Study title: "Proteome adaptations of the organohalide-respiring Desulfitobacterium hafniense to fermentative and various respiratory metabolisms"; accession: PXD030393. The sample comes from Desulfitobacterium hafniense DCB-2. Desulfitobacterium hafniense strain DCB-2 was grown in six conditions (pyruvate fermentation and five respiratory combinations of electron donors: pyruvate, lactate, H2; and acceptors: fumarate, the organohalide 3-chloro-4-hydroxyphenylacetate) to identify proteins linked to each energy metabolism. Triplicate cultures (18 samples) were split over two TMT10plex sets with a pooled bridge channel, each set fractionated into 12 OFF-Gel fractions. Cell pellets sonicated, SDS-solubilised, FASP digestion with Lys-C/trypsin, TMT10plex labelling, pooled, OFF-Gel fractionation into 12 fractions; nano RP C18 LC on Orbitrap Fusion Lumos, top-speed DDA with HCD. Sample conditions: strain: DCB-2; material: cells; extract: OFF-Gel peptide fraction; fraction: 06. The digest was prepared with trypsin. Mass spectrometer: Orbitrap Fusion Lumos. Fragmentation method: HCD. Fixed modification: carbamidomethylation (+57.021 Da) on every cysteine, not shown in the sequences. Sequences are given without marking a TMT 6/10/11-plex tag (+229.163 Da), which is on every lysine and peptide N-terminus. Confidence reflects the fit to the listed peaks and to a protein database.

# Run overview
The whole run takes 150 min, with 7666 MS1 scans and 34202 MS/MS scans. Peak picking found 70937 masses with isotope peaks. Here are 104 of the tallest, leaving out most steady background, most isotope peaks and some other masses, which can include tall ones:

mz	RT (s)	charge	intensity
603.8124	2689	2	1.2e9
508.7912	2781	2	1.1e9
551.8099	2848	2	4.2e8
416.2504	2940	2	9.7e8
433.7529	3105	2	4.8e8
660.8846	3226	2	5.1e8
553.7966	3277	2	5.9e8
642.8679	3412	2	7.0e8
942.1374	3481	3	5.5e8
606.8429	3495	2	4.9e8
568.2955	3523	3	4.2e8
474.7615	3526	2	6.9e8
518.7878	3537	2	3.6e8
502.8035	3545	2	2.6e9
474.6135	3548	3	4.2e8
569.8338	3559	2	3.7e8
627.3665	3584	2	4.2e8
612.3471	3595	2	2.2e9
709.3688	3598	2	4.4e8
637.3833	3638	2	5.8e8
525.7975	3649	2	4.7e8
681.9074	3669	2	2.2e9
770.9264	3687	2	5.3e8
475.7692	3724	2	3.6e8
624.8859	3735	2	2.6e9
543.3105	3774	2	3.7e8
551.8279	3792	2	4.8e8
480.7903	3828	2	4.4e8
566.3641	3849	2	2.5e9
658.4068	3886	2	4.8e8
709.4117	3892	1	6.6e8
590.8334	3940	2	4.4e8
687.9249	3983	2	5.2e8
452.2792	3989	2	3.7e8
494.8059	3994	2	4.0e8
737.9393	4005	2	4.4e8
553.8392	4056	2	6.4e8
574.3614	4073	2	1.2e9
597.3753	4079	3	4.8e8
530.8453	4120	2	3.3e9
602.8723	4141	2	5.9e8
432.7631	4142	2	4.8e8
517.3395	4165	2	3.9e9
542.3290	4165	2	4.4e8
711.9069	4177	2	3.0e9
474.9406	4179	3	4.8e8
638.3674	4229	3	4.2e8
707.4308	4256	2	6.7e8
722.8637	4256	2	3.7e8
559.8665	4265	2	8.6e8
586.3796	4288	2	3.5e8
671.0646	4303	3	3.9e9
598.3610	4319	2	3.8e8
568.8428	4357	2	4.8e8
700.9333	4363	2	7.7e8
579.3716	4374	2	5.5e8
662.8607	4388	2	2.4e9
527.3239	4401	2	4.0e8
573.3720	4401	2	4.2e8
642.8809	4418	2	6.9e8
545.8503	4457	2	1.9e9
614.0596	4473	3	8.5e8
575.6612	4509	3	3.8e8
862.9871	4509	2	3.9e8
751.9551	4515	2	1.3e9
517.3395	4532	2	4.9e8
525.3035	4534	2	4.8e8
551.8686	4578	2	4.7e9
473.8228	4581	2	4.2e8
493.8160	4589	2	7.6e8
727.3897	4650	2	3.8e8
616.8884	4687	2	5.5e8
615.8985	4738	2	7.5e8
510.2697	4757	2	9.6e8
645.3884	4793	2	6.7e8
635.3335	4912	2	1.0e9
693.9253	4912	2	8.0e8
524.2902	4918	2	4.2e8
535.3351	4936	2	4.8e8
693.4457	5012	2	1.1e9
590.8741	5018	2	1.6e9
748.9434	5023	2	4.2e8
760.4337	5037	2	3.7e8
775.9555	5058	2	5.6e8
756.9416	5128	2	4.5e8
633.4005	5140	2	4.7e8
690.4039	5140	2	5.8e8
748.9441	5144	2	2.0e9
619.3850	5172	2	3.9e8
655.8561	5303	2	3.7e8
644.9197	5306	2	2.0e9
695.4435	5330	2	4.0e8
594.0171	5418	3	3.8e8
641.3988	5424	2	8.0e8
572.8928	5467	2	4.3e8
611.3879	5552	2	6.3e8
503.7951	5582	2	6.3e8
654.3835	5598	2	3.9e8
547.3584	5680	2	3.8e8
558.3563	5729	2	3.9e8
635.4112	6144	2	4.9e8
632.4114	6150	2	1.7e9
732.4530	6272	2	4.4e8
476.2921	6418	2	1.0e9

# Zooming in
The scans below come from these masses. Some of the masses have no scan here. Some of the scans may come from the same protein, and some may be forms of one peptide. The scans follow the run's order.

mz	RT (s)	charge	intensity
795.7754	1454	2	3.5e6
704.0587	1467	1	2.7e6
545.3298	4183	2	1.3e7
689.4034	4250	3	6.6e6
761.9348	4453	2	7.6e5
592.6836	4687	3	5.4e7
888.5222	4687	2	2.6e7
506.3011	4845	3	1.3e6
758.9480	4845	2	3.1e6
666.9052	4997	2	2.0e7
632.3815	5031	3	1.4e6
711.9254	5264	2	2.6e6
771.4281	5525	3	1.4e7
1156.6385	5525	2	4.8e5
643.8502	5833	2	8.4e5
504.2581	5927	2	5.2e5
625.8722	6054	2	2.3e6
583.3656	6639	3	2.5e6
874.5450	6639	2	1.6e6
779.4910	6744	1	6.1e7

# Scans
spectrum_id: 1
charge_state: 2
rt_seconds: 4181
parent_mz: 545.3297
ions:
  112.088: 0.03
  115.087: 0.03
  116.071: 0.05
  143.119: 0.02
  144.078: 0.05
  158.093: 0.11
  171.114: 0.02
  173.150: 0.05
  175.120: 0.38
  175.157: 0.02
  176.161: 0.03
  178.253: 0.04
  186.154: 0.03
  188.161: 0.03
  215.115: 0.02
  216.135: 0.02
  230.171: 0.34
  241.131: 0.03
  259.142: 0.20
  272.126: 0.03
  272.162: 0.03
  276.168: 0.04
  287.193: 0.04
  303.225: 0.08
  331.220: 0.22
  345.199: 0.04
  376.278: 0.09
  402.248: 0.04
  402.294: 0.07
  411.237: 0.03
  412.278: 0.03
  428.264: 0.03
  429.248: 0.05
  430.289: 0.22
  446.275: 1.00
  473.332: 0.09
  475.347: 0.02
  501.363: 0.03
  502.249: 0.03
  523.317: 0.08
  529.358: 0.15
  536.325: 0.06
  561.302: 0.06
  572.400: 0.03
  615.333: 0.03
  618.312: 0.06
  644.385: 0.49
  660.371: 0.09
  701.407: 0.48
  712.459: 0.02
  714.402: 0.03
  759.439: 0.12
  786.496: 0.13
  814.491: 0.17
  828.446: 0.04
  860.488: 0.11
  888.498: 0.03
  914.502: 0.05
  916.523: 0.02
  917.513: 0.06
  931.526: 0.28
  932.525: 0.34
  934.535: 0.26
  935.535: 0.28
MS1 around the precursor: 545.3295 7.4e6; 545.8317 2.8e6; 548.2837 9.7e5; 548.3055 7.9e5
Likeliest peptide: TVVDGLTR (confidence 99%)
From: Cell division protein (Dhaf_2994, B8FYU4)
Marked peaks:
mz,ion
112.088,immonium R-NH3
143.119,int. GL-CO
158.093,y1-NH3
171.114,int. GL
175.120,y1
230.171,tag ion
259.142,y2-NH3
272.126,int. VDG
272.162,int. GLT
276.168,y2
303.225,a1
331.220,b1
402.294,a2
412.278,b2-H2O
428.264,y4-H2O
429.248,y4-NH3
430.289,b2
446.275,y4
501.363,a3
529.358,b3
536.325,parent-H2O++
561.302,y5
644.385,b4
660.371,y6
701.407,b5
759.439,y7
786.496,a6
814.491,b6

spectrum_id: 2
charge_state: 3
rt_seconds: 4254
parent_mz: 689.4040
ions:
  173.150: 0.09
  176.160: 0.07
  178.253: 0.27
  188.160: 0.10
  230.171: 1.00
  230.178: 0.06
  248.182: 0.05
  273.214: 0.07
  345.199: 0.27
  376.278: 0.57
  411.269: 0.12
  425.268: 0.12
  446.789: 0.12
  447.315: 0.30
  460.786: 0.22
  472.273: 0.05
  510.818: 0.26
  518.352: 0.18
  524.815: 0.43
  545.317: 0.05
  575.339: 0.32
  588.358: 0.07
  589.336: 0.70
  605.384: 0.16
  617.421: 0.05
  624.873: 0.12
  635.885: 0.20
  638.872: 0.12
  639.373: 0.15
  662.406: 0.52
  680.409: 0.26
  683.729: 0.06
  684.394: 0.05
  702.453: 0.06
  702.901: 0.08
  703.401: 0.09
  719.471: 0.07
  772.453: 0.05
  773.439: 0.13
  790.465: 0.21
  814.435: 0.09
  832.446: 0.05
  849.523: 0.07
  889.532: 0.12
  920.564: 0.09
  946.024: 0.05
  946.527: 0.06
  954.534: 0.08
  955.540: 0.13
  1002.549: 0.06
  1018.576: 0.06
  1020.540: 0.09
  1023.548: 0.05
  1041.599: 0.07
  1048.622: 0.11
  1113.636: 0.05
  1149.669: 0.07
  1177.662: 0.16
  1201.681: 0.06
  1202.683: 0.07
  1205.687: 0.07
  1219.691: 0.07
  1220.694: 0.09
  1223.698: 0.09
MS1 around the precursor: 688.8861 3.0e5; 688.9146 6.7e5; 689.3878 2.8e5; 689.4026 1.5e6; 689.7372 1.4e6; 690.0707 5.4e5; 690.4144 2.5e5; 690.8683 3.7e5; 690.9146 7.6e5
Likeliest peptide: DKFAQEVQGSAAK (confidence 99%)
From: Band 7 protein (Dhaf_3314, B8G2I2)
Marked peaks:
mz,ion
230.171,tag ion
345.199,b1
376.278,y1
425.268,b3++
447.315,y2
460.786,b4++
518.352,y3
524.815,b5++
588.358,y4-NH3
589.336,b6++
605.384,y4
638.872,b7++
639.373,b7++ M+1
662.406,y5
683.729,parent-NH3+++
702.453,b2
702.901,b8++
703.401,b8++ M+1
772.453,y6-H2O
773.439,y6-NH3
790.465,y6
849.523,b3
889.532,y7
920.564,b4
1018.576,y8
1048.622,b5
1149.669,a6
1177.662,b6

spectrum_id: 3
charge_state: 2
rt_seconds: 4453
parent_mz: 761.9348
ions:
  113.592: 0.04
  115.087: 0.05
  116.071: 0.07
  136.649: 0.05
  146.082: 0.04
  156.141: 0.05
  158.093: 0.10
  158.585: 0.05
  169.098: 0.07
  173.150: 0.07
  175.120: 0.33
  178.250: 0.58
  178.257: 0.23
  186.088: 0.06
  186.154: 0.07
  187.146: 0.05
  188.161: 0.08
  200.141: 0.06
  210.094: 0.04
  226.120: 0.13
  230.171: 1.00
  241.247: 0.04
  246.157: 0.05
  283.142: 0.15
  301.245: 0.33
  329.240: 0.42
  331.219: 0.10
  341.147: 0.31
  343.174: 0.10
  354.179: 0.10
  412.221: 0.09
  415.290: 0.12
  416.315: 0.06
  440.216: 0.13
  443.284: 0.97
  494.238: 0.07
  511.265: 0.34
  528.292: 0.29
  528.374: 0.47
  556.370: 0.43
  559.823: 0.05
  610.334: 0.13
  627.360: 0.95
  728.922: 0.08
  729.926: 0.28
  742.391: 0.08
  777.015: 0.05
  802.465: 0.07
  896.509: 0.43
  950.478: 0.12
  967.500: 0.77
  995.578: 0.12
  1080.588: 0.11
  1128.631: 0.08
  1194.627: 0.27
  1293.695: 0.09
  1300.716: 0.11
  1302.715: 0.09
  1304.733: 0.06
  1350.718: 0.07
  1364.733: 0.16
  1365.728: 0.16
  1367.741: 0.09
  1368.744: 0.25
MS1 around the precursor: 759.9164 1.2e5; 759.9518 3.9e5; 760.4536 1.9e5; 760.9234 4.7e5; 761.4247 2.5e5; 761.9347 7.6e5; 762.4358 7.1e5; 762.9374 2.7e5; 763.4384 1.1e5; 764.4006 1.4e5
Likeliest peptide: VNIPQDVPANAR (confidence 99%)
From: Cell division protein (Dhaf_2994, B8FYU4)
Marked peaks:
mz,ion
158.093,y1-NH3
169.098,int. PA
175.120,y1
186.088,int. AN
226.120,int. PQ
230.171,tag ion
246.157,y2
283.142,int. PAN
301.245,a1
329.240,b1
341.147,int. PQD
343.174,y3-NH3
354.179,int. PANA
415.290,a2
440.216,int. PQDV
443.284,b2
511.265,y5-NH3
528.292,y5
528.374,a3
556.370,b3
610.334,y6-NH3
627.360,y6
742.391,y7
896.509,b6
950.478,y9-NH3
967.500,y9
995.578,b7
1080.588,y10
1194.627,y11

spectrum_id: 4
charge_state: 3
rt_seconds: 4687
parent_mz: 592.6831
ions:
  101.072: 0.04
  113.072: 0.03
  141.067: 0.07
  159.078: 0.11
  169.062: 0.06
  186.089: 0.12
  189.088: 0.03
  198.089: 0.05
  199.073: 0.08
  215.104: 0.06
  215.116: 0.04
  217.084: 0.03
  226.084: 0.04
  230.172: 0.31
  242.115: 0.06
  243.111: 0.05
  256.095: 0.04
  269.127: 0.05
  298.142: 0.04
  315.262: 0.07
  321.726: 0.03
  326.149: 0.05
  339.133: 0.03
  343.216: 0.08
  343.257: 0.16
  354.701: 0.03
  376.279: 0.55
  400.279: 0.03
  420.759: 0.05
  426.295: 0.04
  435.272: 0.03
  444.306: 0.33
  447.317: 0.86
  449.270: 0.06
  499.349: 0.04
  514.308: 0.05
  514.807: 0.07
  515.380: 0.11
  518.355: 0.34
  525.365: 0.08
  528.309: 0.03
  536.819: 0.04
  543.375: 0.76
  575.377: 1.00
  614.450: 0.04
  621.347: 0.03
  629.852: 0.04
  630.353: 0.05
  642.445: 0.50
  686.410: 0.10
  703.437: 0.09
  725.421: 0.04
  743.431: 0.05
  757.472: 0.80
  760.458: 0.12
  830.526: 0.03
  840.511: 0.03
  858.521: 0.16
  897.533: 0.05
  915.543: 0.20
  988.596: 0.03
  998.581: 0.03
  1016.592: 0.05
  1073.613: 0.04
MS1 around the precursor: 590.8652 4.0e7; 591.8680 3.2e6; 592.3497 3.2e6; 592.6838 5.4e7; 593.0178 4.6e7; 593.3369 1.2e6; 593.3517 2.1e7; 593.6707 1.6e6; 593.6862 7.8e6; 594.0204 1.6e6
Likeliest peptide: LTVVDTGTGQGAAK (confidence 99%)
From: Band 7 protein (Dhaf_3314, B8G2I2)
Marked peaks:
mz,ion
101.072,immonium Q
141.067,int. TG-H2O
159.078,int. TG
186.089,int. GQ
189.088,int. DT-CO
199.073,int. DT-H2O
215.104,int. VD
217.084,int. DT
230.172,tag ion
243.111,int. GQG
315.262,a1
343.257,b1
376.279,y1
426.295,b2-H2O
444.306,b2
447.317,y2
515.380,a3
518.355,y3
525.365,b3-H2O
543.375,b3
575.377,y4
614.450,a4
642.445,b4
686.410,y5-NH3
703.437,y5
743.431,y6-NH3
757.472,b5
760.458,y6
830.526,a6
840.511,b6-H2O
858.521,b6
897.533,b7-H2O
915.543,b7
988.596,a8
998.581,b8-H2O
1016.592,b8
1073.613,b9

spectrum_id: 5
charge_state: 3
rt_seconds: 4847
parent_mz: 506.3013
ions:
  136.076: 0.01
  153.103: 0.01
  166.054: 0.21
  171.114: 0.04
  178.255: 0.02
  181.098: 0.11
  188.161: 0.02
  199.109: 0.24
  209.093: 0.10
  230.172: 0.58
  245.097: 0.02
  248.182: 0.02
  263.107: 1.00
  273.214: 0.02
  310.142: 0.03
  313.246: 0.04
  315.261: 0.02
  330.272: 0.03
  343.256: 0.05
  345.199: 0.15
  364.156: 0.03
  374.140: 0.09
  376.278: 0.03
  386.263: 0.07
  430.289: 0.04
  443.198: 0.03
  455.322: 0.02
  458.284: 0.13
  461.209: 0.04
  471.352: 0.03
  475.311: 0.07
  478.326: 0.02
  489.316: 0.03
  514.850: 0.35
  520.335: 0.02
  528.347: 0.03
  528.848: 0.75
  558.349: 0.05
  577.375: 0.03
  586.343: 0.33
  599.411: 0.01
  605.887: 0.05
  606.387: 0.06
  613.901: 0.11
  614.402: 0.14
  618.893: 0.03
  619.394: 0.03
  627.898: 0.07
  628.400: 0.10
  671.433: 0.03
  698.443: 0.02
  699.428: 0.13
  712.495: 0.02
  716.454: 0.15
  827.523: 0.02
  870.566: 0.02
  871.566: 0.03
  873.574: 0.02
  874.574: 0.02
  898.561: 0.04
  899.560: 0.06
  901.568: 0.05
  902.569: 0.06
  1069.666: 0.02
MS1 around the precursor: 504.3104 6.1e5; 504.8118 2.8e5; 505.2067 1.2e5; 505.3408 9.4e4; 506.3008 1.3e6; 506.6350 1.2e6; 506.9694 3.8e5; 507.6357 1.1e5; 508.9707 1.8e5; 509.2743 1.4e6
Likeliest peptide: DLQLKPTPM[Oxidation] (confidence 99%)
From: Cell division protein (Dhaf_2994, B8FYU4)
Marked peaks:
mz,ion
166.054,y1
199.109,y2-CH4SO
230.172,tag ion
245.097,y2-H2O
263.107,y2
345.199,b1
364.156,y3
430.289,a2
443.198,y4-H2O
455.322,int. KP
458.284,b2
461.209,y4
471.352,int. LK
520.335,b5-NH3++
528.848,b5++
558.349,a3
577.375,b6++
586.343,b3
599.411,int. QLK
618.893,b7-H2O++
619.394,b7-H2O++ M+1
627.898,b7++
628.400,b7++ M+1
671.433,a4
699.428,b4
712.495,int. LQLK

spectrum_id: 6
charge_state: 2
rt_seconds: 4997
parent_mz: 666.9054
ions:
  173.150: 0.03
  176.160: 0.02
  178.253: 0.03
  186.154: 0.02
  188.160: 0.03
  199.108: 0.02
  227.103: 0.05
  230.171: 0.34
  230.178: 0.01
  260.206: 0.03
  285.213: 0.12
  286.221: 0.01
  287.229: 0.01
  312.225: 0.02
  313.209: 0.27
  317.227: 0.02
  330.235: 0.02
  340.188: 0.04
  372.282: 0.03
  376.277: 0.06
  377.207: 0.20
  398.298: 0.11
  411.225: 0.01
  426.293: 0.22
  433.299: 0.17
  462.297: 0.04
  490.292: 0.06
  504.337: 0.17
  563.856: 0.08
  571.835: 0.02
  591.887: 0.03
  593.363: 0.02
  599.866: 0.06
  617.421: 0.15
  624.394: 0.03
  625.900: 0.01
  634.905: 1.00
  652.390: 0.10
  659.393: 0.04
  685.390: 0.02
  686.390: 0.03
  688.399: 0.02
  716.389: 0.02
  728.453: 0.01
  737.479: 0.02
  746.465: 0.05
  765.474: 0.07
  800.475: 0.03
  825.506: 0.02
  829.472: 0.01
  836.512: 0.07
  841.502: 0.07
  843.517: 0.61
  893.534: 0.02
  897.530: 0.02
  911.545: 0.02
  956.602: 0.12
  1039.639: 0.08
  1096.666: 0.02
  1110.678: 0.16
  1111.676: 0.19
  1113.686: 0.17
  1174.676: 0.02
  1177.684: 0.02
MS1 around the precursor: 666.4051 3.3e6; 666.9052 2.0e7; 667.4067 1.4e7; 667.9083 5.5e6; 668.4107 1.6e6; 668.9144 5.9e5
Likeliest peptide: M[Oxidation]LPELAGK (confidence 99%)
From: Band 7 protein (Dhaf_3314, B8G2I2)
Marked peaks:
mz,ion
230.171,tag ion
340.188,int. LPE
376.277,y1
377.207,b1
411.225,int. PELA
426.293,b2-CH4SO
433.299,y2
462.297,a2
490.292,b2
504.337,y3
617.421,y4
634.905,parent-CH4SO++
652.390,b4-CH4SO
716.389,b4
728.453,y5-H2O
746.465,y5
765.474,b5-CH4SO
825.506,y6-H2O
829.472,b5
836.512,b6-CH4SO
843.517,y6
893.534,b7-CH4SO
956.602,y7

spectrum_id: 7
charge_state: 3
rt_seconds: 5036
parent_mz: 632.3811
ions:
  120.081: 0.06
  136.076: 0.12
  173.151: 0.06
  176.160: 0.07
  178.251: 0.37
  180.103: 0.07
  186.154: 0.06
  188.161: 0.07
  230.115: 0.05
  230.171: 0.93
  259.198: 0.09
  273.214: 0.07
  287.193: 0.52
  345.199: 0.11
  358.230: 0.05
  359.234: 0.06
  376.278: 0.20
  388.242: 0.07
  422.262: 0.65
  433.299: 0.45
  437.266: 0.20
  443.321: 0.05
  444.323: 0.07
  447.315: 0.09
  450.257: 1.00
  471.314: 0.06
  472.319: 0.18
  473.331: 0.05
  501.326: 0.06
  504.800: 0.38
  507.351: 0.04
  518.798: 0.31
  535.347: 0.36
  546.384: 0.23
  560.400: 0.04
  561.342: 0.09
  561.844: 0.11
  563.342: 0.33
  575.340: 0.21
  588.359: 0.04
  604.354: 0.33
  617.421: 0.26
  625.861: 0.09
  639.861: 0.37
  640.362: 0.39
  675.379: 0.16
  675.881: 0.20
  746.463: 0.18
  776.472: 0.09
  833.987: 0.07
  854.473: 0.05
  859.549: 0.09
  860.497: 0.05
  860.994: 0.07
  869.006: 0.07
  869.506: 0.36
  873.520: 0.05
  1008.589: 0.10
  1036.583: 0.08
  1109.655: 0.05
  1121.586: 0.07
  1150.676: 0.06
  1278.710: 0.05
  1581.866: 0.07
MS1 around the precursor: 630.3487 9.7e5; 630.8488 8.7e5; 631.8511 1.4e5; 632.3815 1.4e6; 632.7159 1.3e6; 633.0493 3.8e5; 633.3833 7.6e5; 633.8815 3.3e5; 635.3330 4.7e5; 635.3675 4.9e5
Likeliest peptide: DKNGYLEALGK (confidence 99%)
From: Band 7 protein (Dhaf_3314, B8G2I2)
Marked peaks:
mz,ion
136.076,immonium Y
230.171,tag ion
345.199,b1
376.278,y1
433.299,y2
437.266,b4++
518.798,b5++
546.384,y3
575.340,b6++
617.421,y4
639.861,b7++
640.362,b7++ M+1
675.379,b8++
675.881,b8++ M+1
746.463,y5
859.549,y6
873.520,b4
1008.589,a5
1036.583,b5
1278.710,b7

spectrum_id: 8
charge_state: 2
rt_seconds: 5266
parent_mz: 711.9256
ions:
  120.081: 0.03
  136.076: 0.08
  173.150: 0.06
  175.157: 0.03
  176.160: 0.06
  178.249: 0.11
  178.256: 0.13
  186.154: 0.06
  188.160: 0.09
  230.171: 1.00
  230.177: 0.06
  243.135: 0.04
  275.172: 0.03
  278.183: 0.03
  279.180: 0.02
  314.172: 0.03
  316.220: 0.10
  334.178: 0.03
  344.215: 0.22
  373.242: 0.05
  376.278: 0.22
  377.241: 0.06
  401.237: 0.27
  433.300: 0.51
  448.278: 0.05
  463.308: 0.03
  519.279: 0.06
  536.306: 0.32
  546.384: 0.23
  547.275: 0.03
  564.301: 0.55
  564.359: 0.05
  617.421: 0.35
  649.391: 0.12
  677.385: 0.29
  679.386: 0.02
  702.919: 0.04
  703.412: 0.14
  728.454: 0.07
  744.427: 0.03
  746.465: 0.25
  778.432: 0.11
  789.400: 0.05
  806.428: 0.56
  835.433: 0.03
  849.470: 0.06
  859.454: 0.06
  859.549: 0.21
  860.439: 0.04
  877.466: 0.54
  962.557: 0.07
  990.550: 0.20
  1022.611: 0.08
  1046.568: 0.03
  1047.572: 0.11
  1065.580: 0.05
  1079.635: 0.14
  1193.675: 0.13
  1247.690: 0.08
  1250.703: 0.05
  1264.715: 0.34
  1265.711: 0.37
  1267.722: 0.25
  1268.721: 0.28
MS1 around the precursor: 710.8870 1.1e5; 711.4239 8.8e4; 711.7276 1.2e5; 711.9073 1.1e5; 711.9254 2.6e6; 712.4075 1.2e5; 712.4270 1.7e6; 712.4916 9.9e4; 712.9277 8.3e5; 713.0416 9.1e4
Relative to scan 7, the neutral mass is about 472.28 Da lighter. The peaks in common include scan 7's y1, y2, y3, y4, y5 and y6. Shifted by that mass: scan 7's b4 to 401.237 (b2 here), b5 to 564.301 (b3 here), b7 to 806.428 (b5 here).
Likeliest peptide: NGYLEALGK (confidence 99%)
From: Band 7 protein (Dhaf_3314, B8G2I2)
Marked peaks:
mz,ion
136.076,immonium Y
230.171,tag ion
243.135,int. LE
314.172,int. LEA
316.220,a1
334.178,int. GYL
344.215,b1
373.242,a2
376.278,y1
401.237,b2
433.300,y2
536.306,a3
546.384,y3
547.275,b3-NH3
564.301,b3
617.421,y4
649.391,a4
677.385,b4
702.919,parent-H2O++
703.412,parent-NH3++
728.454,y5-H2O
746.465,y5
778.432,a5
789.400,b5-NH3
806.428,b5
849.470,a6
859.454,b6-H2O
859.549,y6
860.439,b6-NH3
877.466,b6
962.557,a7
990.550,b7
1022.611,y7
1047.572,b8
1079.635,y8

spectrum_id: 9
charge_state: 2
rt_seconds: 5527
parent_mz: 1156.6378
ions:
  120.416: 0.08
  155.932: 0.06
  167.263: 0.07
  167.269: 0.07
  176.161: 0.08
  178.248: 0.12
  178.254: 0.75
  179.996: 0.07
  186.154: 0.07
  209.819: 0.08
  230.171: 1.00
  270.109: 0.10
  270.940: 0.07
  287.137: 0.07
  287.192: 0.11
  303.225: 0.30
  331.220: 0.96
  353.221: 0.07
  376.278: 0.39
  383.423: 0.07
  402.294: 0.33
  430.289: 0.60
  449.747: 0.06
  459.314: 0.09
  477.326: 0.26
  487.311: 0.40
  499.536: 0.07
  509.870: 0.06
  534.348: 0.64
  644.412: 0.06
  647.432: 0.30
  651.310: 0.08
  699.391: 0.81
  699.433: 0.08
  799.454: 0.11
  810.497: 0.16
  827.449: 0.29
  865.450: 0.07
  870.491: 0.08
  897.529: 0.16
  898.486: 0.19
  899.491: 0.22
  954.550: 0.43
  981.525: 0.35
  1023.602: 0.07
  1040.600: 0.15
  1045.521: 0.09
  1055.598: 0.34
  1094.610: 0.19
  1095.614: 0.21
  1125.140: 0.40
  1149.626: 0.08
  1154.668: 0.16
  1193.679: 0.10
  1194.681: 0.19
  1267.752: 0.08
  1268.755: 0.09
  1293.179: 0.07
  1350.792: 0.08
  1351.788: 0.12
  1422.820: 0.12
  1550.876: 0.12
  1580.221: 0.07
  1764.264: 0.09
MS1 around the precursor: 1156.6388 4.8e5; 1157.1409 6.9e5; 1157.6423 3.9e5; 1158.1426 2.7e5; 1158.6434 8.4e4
Likeliest peptide: TVGPDQAM[Oxidation]IVTGSYLGTK (confidence 99%)
From: Band 7 protein (Dhaf_3314, B8G2I2)
Marked peaks:
mz,ion
230.171,tag ion
270.109,int. GPD
303.225,a1
331.220,b1
376.278,y1
402.294,a2
430.289,b2
459.314,a3
477.326,y2
487.311,b3
534.348,y3
647.432,y4
699.391,b5
799.454,a6
810.497,y5
827.449,b6
870.491,a7
897.529,y6
898.486,b7
899.491,b7 M+1
954.550,y7
981.525,b8-CH4SO
1045.521,b8
1055.598,y8
1094.610,b9-CH4SO
1095.614,b9-CH4SO M+1
1154.668,y9
1193.679,b10-CH4SO
1267.752,y10
1268.755,y10 M+1
1350.792,y11-CH4SO
1351.788,y11-CH4SO M+1

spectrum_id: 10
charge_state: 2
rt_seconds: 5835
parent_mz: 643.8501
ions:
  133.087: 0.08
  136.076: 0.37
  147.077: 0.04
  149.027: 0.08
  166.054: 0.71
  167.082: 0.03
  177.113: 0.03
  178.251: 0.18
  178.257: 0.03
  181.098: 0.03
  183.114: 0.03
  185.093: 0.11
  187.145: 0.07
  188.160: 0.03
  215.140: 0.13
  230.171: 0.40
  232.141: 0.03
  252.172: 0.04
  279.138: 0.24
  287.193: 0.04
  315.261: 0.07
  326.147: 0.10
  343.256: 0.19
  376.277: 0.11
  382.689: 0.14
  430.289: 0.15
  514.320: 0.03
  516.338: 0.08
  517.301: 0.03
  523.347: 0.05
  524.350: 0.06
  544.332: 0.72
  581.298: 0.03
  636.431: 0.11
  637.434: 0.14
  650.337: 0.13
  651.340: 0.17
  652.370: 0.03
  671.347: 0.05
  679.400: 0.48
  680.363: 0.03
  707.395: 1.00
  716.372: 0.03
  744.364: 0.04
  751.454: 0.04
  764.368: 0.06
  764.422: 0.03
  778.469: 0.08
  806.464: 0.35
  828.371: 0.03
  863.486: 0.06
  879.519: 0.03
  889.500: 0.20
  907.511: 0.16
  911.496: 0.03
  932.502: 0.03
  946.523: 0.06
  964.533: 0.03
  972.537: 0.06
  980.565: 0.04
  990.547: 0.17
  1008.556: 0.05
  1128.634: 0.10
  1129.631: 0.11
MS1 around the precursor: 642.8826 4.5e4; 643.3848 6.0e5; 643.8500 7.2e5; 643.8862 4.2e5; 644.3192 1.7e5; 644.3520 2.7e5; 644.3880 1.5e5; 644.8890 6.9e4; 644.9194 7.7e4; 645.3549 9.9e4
Likeliest peptide: LSNYVTTLM[Oxidation] (confidence 99%)
From: Band 7 protein (Dhaf_3314, B8G2I2)
Marked peaks:
mz,ion
136.076,immonium Y
166.054,y1
215.140,y2-CH4SO
230.171,tag ion
279.138,y2
315.261,a1
343.256,b1
430.289,b2
516.338,a3
544.332,b3
679.400,a4
707.395,b4
778.469,a5
806.464,b5
879.519,a6
889.500,b6-H2O
907.511,b6
980.565,a7
990.547,b7-H2O
1008.556,b7

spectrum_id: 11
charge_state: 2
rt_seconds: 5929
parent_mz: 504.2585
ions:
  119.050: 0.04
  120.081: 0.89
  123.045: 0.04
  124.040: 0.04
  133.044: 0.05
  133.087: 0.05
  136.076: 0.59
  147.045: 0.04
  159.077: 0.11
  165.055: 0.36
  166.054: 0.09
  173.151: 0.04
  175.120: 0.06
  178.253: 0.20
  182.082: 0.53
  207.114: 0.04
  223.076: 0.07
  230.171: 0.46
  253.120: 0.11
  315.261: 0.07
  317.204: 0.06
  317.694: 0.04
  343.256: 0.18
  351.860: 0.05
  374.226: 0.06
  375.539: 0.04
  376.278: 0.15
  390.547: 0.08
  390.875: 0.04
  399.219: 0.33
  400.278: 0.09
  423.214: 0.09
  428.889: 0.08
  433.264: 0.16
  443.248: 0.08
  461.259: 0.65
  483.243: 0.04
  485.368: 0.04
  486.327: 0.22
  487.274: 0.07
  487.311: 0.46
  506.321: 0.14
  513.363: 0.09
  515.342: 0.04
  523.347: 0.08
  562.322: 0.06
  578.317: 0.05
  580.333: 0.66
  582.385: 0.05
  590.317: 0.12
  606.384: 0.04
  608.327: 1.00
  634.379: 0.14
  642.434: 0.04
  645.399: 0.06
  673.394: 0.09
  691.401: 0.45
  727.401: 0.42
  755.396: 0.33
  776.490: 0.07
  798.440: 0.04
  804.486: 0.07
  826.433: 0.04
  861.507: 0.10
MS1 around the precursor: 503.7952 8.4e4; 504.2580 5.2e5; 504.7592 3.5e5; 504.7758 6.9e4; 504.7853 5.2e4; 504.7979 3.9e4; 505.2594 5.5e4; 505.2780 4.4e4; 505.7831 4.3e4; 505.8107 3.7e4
Likeliest peptide: SGSFFAY (confidence 98%)
From: Cell division protein (Dhaf_2994, B8FYU4)
Marked peaks:
mz,ion
120.081,immonium F
136.076,immonium Y
182.082,y1
230.171,tag ion
253.120,y2
317.204,b1
374.226,b2
433.264,a3
443.248,b3-H2O
461.259,b3
580.333,a4
590.317,b4-H2O
608.327,b4
727.401,a5
755.396,b5
798.440,a6
826.433,b6

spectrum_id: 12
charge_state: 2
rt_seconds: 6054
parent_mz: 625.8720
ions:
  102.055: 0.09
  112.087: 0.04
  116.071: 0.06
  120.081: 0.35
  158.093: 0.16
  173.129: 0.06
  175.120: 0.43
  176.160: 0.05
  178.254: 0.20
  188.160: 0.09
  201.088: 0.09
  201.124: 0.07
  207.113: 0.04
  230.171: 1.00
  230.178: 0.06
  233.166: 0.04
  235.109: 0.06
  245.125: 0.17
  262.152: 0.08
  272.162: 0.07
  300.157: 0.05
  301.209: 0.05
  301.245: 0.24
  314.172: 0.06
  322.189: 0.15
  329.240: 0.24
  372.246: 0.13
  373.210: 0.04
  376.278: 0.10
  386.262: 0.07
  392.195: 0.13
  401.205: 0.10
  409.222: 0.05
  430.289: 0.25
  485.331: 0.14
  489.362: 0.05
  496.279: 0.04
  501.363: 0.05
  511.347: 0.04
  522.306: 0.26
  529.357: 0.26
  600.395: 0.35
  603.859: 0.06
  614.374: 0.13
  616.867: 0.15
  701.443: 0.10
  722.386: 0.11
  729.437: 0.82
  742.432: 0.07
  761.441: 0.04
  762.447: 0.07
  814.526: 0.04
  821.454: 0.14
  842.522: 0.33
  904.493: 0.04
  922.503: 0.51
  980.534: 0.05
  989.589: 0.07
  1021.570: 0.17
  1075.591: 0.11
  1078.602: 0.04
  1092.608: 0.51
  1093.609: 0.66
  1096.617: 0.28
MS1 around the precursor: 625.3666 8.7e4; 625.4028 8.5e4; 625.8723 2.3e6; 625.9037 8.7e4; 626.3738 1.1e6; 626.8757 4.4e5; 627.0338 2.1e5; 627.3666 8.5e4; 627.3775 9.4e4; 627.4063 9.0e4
Likeliest peptide: VTVAELFSR (confidence 99%)
From: Major facilitator superfamily MFS_1 (Dhaf_1482, B8FP09)
Marked peaks:
mz,ion
102.055,immonium E
112.087,immonium R-NH3
120.081,immonium F
158.093,y1-NH3
173.129,int. TV-CO
175.120,y1
201.088,int. AE
201.124,int. TV
207.113,int. FS-CO
230.171,tag ion
235.109,int. FS
245.125,y2-NH3
262.152,y2
272.162,int. TVA
300.157,int. VAE
301.245,a1
314.172,int. AEL
329.240,b1
392.195,y3-NH3
401.205,int. TVAE
409.222,y3
430.289,b2
501.363,a3
511.347,b3-H2O
522.306,y4
529.357,b3
600.395,b4
616.867,parent-H2O++
701.443,a5
722.386,y6
729.437,b5
814.526,a6
821.454,y7
842.522,b6
904.493,y8-H2O
922.503,y8
989.589,b7

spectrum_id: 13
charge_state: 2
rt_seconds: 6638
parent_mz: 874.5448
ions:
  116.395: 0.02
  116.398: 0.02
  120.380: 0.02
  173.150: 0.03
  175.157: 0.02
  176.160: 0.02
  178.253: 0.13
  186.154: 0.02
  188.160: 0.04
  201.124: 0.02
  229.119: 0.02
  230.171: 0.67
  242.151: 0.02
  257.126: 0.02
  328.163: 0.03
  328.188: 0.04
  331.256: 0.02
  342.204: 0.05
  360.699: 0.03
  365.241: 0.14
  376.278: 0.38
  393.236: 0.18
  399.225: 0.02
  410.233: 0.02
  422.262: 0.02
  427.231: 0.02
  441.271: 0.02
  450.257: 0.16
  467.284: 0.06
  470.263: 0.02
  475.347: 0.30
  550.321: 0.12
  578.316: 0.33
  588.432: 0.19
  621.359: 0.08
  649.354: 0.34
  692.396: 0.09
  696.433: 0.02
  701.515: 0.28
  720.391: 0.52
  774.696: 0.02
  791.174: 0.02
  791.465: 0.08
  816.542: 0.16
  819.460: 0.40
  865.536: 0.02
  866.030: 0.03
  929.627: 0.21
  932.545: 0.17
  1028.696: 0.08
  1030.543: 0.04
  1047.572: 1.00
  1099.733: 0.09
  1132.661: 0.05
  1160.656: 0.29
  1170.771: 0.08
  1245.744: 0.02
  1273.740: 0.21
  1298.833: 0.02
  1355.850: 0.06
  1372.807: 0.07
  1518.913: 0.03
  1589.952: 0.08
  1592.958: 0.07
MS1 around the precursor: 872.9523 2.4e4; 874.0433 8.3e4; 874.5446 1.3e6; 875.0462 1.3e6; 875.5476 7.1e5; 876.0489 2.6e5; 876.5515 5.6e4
Likeliest peptide: YGQAAVLDIIVK (confidence 99%)
From: Band 7 protein (Dhaf_3314, B8G2I2)
Marked peaks:
mz,ion
201.124,int. LD-CO
229.119,int. LD
230.171,tag ion
242.151,int. AAV
257.126,int. GQA
328.163,int. GQAA
328.188,int. VLD
342.204,int. LDI
365.241,a1
376.278,y1
393.236,b1
399.225,int. AVLD
422.262,a2
441.271,int. VLDI
450.257,b2
475.347,y2
550.321,a3
578.316,b3
588.432,y3
621.359,a4
649.354,b4
692.396,a5
701.515,y4
720.391,b5
791.465,a6
816.542,y5
819.460,b6
865.536,parent-H2O++
866.030,parent-NH3++
929.627,y6
932.545,b7
1028.696,y7
1030.543,b8-NH3
1047.572,b8
1099.733,y8
1132.661,a9
1160.656,b9
1170.771,y9
1245.744,a10
1273.740,b10
1298.833,y10
1355.850,y11
1372.807,b11

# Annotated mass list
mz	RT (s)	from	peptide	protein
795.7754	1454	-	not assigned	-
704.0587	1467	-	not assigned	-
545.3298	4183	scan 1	TVVDGLTR	Cell division protein (B8FYU4)
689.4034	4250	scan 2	DKFAQEVQGSAAK	Band 7 protein (B8G2I2)
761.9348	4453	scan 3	VNIPQDVPANAR	Cell division protein (B8FYU4)
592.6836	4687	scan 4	LTVVDTGTGQGAAK	Band 7 protein (B8G2I2)
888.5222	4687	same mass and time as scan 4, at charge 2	LTVVDTGTGQGAAK	Band 7 protein (B8G2I2)
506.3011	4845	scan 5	DLQLKPTPM[Oxidation]	Cell division protein (B8FYU4)
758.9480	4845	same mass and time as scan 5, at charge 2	DLQLKPTPM[Oxidation]	Cell division protein (B8FYU4)
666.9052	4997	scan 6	M[Oxidation]LPELAGK	Band 7 protein (B8G2I2)
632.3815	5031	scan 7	DKNGYLEALGK	Band 7 protein (B8G2I2)
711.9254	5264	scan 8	NGYLEALGK	Band 7 protein (B8G2I2)
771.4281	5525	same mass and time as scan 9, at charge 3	TVGPDQAM[Oxidation]IVTGSYLGTK	Band 7 protein (B8G2I2)
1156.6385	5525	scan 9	TVGPDQAM[Oxidation]IVTGSYLGTK	Band 7 protein (B8G2I2)
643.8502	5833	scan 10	LSNYVTTLM[Oxidation]	Band 7 protein (B8G2I2)
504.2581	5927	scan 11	SGSFFAY	Cell division protein (B8FYU4)
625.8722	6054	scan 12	VTVAELFSR	Major facilitator superfamily MFS_1 (B8FP09)
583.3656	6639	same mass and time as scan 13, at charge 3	YGQAAVLDIIVK	Band 7 protein (B8G2I2)
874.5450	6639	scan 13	YGQAAVLDIIVK	Band 7 protein (B8G2I2)
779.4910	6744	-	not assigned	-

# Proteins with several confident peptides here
- Scans 1, 3, 5 and 11: 4 peptides of Cell division protein (Dhaf_2994, B8FYU4). These scans cover residues 169-176, 226-232, 597-605 and 660-671 of its 704 residues.
- Scans 2, 4, 6, 7, 8, 9, 10 and 13: 8 peptides of Band 7 protein (Dhaf_3314, B8G2I2). These scans cover residues 28-45, 159-171, 190-200, 404-423 and 434-456 of its 495 residues.